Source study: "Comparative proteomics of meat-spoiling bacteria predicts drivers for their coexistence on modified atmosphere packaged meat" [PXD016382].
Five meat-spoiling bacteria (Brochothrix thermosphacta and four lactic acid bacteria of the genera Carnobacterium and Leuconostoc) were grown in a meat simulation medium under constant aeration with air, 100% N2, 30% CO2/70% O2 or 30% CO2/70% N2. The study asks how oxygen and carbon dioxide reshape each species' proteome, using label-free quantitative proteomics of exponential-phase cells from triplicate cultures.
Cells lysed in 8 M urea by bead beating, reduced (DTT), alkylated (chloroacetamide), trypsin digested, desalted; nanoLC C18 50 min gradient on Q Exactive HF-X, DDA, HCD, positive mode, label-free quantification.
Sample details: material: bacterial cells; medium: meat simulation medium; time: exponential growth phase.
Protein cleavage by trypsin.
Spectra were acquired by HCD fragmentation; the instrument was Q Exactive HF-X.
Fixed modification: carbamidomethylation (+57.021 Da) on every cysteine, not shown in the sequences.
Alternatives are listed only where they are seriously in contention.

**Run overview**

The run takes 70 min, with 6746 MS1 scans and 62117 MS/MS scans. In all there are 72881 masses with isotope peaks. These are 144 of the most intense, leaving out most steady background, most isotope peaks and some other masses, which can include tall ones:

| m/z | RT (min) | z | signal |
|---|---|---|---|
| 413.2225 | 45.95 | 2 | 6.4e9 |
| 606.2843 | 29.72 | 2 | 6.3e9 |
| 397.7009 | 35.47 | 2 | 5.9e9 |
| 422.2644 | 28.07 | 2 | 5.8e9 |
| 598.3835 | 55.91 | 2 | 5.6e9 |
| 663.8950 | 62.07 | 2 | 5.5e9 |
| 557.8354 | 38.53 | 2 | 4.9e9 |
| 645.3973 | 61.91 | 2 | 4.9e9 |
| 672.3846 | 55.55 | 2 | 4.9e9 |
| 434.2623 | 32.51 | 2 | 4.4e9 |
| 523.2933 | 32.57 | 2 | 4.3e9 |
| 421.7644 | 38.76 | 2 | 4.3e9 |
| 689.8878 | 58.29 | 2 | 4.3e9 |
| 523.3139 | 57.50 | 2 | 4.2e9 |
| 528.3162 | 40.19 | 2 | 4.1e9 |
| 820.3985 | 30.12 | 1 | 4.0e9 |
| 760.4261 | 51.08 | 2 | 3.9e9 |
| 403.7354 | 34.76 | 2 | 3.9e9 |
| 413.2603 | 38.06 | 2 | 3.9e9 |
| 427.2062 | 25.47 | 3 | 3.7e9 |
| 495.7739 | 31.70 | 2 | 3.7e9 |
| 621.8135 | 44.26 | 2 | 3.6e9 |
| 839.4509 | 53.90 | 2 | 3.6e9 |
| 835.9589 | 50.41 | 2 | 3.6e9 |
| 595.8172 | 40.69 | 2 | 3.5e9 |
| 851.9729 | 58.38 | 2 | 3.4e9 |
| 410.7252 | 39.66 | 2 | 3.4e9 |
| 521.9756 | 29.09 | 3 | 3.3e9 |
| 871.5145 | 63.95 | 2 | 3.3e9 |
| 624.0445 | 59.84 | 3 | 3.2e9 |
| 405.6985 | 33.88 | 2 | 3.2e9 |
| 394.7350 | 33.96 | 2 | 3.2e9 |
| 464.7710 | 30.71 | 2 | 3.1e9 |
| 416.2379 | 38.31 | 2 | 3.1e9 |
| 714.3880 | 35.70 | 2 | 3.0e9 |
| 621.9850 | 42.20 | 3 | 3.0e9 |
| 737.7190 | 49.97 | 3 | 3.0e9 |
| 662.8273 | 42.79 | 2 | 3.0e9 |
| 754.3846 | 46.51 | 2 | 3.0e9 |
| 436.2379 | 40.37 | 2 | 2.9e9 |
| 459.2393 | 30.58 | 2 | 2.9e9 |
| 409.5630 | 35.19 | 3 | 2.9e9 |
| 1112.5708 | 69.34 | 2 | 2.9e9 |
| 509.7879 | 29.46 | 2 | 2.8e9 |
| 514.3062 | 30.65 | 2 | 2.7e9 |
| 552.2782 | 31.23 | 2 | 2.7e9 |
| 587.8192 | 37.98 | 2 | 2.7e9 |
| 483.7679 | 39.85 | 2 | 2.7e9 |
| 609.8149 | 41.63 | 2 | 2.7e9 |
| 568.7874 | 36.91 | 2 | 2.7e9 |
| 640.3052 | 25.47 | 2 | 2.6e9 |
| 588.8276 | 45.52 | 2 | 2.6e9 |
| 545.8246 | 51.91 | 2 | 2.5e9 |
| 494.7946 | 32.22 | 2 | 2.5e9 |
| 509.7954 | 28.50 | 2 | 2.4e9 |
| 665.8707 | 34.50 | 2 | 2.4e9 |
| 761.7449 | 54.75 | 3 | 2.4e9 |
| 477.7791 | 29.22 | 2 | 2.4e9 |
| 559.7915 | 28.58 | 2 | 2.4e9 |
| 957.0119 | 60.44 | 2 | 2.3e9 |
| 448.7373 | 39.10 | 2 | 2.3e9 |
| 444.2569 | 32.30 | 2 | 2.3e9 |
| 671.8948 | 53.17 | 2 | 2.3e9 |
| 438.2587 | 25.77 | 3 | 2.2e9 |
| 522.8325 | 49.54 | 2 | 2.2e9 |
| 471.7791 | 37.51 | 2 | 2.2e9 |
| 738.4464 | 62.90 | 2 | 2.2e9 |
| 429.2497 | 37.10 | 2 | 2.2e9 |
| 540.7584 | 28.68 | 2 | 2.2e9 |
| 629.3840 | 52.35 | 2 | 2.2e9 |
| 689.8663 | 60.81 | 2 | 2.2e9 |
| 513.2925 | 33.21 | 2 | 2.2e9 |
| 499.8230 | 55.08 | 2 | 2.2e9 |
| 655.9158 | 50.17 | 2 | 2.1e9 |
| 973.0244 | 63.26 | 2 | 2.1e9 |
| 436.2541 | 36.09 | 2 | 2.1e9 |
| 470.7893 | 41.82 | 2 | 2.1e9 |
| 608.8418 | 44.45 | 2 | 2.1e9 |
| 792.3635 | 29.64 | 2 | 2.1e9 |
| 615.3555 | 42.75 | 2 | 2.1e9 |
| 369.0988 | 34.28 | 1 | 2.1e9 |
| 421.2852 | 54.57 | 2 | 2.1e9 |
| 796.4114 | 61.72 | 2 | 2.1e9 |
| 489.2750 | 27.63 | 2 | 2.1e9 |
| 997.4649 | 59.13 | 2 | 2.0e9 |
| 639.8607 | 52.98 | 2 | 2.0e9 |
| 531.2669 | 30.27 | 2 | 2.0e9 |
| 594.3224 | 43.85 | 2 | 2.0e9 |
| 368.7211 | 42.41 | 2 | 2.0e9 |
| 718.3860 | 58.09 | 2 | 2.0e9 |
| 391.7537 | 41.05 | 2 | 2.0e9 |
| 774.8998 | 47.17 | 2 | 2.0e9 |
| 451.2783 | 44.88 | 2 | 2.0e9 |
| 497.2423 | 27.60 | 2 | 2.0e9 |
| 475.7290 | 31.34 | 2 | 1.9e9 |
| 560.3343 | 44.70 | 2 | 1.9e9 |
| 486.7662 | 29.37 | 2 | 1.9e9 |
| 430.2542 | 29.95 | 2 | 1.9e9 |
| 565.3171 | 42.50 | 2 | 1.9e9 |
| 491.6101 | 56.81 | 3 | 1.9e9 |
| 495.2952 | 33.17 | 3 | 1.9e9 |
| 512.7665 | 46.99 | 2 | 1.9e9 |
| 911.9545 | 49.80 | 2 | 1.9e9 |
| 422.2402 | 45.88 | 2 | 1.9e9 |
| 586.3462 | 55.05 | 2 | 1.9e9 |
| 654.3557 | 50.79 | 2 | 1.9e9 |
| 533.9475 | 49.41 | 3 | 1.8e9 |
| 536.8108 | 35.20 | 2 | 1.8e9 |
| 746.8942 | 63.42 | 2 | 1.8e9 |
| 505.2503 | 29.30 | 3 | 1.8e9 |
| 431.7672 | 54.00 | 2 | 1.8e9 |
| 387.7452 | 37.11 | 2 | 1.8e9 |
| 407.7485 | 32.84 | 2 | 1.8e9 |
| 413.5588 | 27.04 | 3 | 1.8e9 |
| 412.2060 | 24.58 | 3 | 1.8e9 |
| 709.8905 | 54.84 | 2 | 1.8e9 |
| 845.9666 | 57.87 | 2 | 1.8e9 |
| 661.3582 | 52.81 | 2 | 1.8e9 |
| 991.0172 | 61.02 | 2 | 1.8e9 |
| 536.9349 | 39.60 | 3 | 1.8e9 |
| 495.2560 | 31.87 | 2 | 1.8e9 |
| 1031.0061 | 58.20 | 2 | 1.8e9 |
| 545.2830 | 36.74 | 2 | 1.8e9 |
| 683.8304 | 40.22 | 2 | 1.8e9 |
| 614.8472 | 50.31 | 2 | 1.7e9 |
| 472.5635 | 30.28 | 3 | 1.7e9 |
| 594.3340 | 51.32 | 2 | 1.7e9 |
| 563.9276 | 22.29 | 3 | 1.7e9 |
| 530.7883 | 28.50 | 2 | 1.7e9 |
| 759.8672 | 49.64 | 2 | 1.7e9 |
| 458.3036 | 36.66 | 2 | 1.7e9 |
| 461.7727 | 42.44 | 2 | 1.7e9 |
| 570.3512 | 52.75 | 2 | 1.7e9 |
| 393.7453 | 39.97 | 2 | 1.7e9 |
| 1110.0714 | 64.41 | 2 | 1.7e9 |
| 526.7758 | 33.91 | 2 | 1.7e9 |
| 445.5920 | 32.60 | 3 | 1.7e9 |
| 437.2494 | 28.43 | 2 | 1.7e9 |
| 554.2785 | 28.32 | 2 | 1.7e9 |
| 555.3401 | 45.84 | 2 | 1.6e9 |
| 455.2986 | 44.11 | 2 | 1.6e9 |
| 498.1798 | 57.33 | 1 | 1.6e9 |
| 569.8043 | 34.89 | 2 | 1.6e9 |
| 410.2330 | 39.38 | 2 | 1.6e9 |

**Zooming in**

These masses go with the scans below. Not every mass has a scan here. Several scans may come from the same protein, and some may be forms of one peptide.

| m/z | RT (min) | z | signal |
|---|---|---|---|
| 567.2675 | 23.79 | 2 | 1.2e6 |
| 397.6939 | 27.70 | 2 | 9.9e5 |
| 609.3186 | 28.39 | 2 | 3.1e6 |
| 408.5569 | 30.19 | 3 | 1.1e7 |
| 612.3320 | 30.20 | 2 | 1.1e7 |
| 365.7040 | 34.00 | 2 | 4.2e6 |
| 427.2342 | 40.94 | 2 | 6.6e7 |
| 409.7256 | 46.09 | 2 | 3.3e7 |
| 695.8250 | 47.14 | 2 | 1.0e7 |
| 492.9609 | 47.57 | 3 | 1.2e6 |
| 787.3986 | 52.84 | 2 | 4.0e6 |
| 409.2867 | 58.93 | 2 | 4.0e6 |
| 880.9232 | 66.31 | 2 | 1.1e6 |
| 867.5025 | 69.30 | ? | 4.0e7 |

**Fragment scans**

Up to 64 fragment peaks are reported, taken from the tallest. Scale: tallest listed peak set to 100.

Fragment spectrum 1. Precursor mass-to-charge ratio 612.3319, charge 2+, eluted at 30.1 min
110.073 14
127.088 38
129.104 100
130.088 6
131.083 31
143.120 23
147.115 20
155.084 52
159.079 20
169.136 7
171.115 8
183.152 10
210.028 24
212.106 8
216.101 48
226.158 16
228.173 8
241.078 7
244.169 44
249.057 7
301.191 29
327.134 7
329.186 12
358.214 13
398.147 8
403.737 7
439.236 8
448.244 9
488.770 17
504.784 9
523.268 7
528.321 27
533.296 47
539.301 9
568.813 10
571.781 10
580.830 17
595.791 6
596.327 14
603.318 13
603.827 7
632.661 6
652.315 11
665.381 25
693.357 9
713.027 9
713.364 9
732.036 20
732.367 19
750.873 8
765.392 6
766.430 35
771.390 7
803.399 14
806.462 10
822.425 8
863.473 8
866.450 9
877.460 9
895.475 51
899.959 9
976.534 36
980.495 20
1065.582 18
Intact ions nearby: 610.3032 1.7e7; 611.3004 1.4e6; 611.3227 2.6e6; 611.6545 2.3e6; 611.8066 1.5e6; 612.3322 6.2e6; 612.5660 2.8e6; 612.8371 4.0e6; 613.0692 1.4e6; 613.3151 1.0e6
Possible identities: {"SAGIETHGLNPK": "99%"}
Protein: Arsenate reductase (Thioredoxin) (arsC, A0A7Z8G5R9)
Annotation: 147.115: y1+, 244.169: y2+, 358.214: y3+, 528.321: y5+, 665.381: y6+, 766.430: y7+, 895.475: y8+, 448.244: y8++, 504.784: y9++, 1065.582: y10+, 533.296: y10++, 568.813: y11++, 159.079: b2+, 216.101: b3+, 329.186: b4+, 866.450: b9+, 980.495: b10+, 129.104: y1-H2O+, 130.088: y1-NH3+, 226.158: y2-H2O+, 877.460: y8-H2O+, 439.236: y8-H2O++, 131.083: a2+, 301.191: a4+, 143.120: int. GI-CO, 171.115: int. GI, 212.106: int. NP, 110.073: immonium H

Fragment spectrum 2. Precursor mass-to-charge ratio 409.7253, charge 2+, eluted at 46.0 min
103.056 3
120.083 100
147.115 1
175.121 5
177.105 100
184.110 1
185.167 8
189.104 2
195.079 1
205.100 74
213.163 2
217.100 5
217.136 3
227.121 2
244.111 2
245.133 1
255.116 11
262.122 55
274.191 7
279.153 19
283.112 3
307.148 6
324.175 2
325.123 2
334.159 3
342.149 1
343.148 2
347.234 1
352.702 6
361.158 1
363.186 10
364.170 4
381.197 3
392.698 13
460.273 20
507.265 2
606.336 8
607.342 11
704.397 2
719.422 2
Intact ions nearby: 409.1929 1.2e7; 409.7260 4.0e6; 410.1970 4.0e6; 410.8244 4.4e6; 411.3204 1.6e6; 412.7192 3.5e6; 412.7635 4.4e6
Possible identities: none found

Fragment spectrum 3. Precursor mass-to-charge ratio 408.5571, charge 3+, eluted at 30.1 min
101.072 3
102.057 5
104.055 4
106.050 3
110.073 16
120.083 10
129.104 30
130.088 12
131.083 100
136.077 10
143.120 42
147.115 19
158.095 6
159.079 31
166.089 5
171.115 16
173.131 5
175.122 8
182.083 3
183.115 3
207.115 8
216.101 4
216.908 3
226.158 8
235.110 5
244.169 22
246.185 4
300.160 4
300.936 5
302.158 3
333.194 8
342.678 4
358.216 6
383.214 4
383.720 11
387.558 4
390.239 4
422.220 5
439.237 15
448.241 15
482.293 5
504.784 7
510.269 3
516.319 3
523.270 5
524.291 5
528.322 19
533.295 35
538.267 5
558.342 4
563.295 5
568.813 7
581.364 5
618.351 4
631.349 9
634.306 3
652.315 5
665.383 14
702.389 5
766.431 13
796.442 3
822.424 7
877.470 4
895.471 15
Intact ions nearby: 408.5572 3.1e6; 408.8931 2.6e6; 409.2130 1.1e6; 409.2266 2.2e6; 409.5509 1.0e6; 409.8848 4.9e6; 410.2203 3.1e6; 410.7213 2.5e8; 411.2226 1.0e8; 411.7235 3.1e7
The same neutral mass as scan 1, at another charge and at about the same time. The peaks in common include that scan's y5+, y6+, y7+, y8+, y8++, y9++, y10++ and y11++.
Possible identities: {"SAGIETHGLNPK": "99%"}
Protein: Arsenate reductase (Thioredoxin) (arsC, A0A7Z8G5R9)
Annotation: 147.115: y1+, 244.169: y2+, 358.216: y3+, 528.322: y5+, 665.383: y6+, 333.194: y6++, 766.431: y7+, 383.720: y7++, 895.471: y8+, 448.241: y8++, 504.784: y9++, 533.295: y10++, 568.813: y11++, 159.079: b2+, 216.101: b3+, 129.104: y1-H2O+, 130.088: y1-NH3+, 226.158: y2-H2O+, 877.470: y8-H2O+, 439.237: y8-H2O++, 524.291: y10-H2O++, 131.083: a2+, 143.120: int. GI-CO, 171.115: int. GI, 300.160: int. GIE, 422.220: int. HGLN, 102.057: immonium E, 110.073: immonium H

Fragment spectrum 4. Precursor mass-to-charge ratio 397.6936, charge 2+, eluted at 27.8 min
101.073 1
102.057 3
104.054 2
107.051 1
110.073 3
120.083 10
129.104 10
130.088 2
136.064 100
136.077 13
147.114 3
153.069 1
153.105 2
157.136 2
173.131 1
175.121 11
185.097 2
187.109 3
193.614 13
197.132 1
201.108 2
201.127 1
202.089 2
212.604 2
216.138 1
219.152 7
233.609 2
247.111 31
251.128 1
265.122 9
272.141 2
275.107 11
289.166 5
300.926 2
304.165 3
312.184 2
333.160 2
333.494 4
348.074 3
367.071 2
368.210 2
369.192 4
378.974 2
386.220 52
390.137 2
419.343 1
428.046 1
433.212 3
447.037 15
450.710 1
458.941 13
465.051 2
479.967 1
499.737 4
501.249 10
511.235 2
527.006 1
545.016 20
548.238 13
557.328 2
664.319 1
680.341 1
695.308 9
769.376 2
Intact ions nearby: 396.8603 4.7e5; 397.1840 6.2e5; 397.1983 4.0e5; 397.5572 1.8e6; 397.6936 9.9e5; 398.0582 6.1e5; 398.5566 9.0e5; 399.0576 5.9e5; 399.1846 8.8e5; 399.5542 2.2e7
Possible identities: none found

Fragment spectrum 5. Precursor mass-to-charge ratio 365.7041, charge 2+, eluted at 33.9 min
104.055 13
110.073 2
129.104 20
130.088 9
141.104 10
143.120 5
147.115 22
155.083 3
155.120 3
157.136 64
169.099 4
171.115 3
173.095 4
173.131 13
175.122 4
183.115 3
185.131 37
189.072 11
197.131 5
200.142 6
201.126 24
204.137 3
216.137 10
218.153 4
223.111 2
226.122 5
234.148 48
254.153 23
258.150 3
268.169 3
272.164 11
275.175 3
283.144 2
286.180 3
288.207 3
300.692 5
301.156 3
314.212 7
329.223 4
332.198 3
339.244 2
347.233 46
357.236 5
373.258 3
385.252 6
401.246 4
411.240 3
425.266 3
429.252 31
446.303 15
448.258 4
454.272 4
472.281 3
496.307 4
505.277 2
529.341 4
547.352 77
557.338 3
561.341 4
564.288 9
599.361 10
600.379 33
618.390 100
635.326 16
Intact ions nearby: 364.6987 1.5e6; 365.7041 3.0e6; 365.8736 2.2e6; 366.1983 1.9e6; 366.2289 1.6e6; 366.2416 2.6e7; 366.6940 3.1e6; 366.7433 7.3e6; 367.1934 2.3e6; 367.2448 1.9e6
Possible identities: {"(+42.01)-MKPGAGK": "45%", "(+42.01)-MPKGAGK": "20%", "MPK(+42.01)GAGK": "5%"}
Annotation (first sequence): 147.115: y1+, 204.137: y2+, 275.175: y3+, 332.198: y4+, 429.252: y5+, 129.104: y1-H2O+, 130.088: y1-NH3+, 258.150: y3-NH3+, 104.055: immonium M

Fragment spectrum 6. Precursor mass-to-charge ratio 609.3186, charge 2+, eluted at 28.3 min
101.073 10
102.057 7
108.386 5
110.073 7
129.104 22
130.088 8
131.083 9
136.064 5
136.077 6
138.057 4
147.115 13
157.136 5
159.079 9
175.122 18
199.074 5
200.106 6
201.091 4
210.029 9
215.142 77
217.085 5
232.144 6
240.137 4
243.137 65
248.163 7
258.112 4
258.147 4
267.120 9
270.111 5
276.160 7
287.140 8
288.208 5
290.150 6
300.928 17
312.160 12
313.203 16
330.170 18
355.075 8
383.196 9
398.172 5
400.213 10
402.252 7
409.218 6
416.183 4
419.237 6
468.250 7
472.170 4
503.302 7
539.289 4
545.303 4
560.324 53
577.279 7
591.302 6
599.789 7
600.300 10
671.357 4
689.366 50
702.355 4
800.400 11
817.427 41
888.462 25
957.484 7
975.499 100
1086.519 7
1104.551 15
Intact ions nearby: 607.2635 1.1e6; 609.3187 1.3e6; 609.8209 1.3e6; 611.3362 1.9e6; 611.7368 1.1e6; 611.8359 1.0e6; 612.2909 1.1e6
Possible identities: {"IESAQEGTNIR": "99%"}
Protein: SDR family oxidoreductase (MX635_10245, A0AAW8RBB9)
Annotation: 175.122: y1+, 288.208: y2+, 402.252: y3+, 503.302: y4+, 560.324: y5+, 689.366: y6+, 817.427: y7+, 409.218: y7++, 888.462: y8+, 975.499: y9+, 1104.551: y10+, 243.137: b2+, 330.170: b3+, 671.357: y6-H2O+, 800.400: y7-NH3+, 400.213: y7-H2O++, 957.484: y9-H2O+, 312.160: b3-H2O+, 383.196: b4-H2O+, 215.142: a2+, 131.083: int. SA-CO, 159.079: int. SA, 199.074: int. ES-H2O, 200.106: int. AQ, 217.085: int. ES, 258.112: int. QE, 287.140: int. SAQ, 416.183: int. ESAQ, 101.073: immonium Q, 102.057: immonium E

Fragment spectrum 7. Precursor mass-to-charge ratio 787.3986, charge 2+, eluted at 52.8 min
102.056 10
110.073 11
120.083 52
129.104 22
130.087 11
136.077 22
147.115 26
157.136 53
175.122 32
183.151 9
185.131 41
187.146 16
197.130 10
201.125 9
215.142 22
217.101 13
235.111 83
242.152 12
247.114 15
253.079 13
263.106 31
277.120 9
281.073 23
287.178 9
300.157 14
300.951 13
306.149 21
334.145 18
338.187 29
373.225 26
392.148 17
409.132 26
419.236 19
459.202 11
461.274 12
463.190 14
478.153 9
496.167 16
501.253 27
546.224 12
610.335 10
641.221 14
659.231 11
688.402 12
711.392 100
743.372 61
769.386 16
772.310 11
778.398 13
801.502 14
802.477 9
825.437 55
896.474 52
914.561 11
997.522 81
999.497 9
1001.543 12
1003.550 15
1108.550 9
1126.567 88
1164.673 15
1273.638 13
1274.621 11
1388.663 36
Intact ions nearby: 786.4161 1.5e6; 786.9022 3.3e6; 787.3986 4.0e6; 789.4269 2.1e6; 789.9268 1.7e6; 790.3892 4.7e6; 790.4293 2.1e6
Possible identities: unassigned

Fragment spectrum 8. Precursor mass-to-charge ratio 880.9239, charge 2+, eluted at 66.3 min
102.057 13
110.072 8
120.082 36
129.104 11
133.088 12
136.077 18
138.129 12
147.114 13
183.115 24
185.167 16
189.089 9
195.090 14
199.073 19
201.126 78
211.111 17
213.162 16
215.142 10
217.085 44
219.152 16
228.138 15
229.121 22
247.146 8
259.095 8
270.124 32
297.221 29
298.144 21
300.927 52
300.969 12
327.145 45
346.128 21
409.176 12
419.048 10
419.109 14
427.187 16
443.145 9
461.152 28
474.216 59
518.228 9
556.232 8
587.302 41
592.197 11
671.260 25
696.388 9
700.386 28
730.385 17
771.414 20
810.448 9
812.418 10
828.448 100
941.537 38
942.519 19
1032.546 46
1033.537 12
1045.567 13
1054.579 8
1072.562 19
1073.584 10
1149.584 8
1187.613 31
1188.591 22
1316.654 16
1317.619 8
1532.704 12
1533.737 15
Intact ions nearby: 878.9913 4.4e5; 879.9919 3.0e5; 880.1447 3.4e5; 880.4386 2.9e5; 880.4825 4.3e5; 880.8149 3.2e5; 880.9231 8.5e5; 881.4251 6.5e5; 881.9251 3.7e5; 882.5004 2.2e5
Possible identities: unknown

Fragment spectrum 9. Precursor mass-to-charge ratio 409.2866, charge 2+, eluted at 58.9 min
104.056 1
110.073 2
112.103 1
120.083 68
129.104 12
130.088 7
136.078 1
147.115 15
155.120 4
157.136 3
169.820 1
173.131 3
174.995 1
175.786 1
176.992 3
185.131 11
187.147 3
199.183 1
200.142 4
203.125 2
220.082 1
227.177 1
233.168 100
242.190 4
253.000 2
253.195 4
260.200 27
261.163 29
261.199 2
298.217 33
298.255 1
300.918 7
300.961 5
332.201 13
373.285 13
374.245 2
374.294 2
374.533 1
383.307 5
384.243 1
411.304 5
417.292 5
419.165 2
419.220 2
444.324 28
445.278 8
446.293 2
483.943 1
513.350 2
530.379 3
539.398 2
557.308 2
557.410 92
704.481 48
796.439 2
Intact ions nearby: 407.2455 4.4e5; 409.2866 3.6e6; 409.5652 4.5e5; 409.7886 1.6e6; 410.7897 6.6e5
Possible identities: {"LFLALLK": "99%"}
Protein: ATP-binding protein (MX635_10165, A0AAW8RF77)
Annotation: 147.115: y1+, 260.200: y2+, 373.285: y3+, 444.324: y4+, 557.410: y5+, 704.481: y6+, 261.163: b2+, 374.245: b3+, 129.104: y1-H2O+, 130.088: y1-NH3+, 242.190: y2-H2O+, 233.168: a2+, 157.136: int. LA-CO, 185.131: int. LA, 199.183: int. LL-CO, 227.177: int. LL, 298.217: int. LAL, 332.201: int. FLA, 411.304: int. LALL, 120.083: immonium F

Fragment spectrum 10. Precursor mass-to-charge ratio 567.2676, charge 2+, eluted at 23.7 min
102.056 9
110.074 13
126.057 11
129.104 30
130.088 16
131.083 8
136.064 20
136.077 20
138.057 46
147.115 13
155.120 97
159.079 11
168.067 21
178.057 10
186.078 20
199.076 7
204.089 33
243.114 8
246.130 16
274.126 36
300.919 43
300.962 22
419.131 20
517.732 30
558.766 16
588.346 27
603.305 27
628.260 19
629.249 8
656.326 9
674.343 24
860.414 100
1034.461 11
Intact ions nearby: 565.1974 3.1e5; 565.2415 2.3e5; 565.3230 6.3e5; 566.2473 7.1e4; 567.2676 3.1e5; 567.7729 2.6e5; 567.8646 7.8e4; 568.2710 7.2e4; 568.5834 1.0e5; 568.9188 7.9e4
Possible identities: no peptide assigned

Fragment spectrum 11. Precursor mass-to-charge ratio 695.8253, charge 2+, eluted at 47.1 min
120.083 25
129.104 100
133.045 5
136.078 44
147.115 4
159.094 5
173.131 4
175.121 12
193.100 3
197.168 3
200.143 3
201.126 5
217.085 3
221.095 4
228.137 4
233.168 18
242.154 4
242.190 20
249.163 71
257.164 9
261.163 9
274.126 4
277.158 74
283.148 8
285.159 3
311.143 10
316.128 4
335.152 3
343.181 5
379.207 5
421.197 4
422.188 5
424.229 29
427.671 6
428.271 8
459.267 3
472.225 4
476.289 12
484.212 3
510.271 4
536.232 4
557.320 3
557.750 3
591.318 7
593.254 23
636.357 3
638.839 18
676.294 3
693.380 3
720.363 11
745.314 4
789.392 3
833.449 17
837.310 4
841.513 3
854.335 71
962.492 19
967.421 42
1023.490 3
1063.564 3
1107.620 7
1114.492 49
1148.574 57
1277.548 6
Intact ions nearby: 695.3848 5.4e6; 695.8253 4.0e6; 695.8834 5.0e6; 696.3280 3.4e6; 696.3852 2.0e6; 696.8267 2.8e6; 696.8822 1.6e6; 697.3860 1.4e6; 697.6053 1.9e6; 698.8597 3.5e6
Possible identities: {"IYFLCTGNSCR": "99%"}
Protein: Arsenate reductase (Thioredoxin) (arsC, A0A7Z8G5R9)
Annotation: 175.121: y1+, 335.152: y2+, 422.188: y3+, 536.232: y4+, 593.254: y5+, 854.335: y7+, 427.671: y7++, 967.421: y8+, 484.212: y8++, 1114.492: y9+, 557.750: y9++, 1277.548: y10+, 277.158: b2+, 424.229: b3+, 676.294: y6-H2O+, 837.310: y7-NH3+, 249.163: a2+, 233.168: int. FL-CO, 261.163: int. FL, 274.126: int. LC, 283.148: int. YF-CO, 311.143: int. YF, 421.197: int. FLC, 120.083: immonium F, 133.045: immonium C(cam), 136.078: immonium Y
Probably mixed in: IKWELEDTSLR (2+, m/z 695.38): 242.190: b2+, 428.271: b3+, 476.289: y4+, 591.318: y5+, 720.363: y6+, 833.449: y7+, 962.492: y8+, 1148.574: y9+

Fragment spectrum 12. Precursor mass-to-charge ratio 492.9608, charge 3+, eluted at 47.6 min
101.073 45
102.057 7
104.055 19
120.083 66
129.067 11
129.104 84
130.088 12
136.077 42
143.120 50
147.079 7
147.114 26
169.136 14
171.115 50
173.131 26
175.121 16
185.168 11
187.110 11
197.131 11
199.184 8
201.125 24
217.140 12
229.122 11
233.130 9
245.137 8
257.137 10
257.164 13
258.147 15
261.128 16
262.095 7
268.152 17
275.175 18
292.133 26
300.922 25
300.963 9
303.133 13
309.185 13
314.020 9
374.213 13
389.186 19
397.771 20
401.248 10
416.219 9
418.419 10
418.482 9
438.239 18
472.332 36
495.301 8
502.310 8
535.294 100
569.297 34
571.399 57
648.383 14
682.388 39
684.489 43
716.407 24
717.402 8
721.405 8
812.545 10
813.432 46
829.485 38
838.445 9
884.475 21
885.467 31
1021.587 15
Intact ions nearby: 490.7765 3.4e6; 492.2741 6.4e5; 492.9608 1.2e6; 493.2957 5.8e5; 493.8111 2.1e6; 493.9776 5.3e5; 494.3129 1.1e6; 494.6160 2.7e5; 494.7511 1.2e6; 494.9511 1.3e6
Possible identities: {"IDVKPYIIPYQK": "99%"}
Protein: ATP-binding protein (MX635_10165, A0AAW8RF77)
Annotation: 147.114: y1+, 275.175: y2+, 438.239: y3+, 535.294: y4+, 268.152: y4++, 648.383: y5+, 1021.587: y8+, 682.388: y11++, 229.122: b2+, 716.407: b6+, 829.485: b7+, 129.104: y1-H2O+, 130.088: y1-NH3+, 257.164: y2-H2O+, 258.147: y2-NH3+, 201.125: a2+, 374.213: int. PYI, 389.186: int. PYQ, 502.310: int. KPYI, 101.073: immonium Q, 136.077: immonium Y
Probably mixed in: SSQLVAIIR (2+, m/z 493.81): 175.121: y1+, 303.133: b3+, 416.219: b4+, 472.332: y4+, 571.399: y5+, 684.489: y6+, 812.545: y7+

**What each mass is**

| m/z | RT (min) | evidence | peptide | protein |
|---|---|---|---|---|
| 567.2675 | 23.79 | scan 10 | unknown | - |
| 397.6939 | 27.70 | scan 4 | unknown | - |
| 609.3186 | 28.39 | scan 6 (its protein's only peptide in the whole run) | IESAQEGTNIR | SDR family oxidoreductase (A0AAW8RBB9) (rests on one peptide) |
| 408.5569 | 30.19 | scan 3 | SAGIETHGLNPK | arsC |
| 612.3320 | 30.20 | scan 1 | SAGIETHGLNPK | arsC |
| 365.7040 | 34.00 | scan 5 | (+42.01)-MKPGAGK (only a guess) | - |
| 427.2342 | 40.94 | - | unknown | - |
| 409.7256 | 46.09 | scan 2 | unknown | - |
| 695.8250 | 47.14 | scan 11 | IYFLCTGNSCR | arsC |
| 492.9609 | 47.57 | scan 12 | IDVKPYIIPYQK | ATP-binding protein (A0AAW8RF77) |
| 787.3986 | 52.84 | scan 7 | unknown | - |
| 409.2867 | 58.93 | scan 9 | LFLALLK | ATP-binding protein (A0AAW8RF77) |
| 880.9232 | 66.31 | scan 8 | unknown | - |
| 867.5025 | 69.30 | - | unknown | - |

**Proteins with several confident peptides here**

- Scans 1, 3 and 11: 2 peptides of Arsenate reductase (Thioredoxin) (arsC, A0A7Z8G5R9). These scans cover residues 4-14 and 34-45 of its 137 residues.
- Scans 9 and 12: 2 peptides of ATP-binding protein (MX635_10165, A0AAW8RF77). These scans cover residues 242-253 and 400-406 of its 483 residues.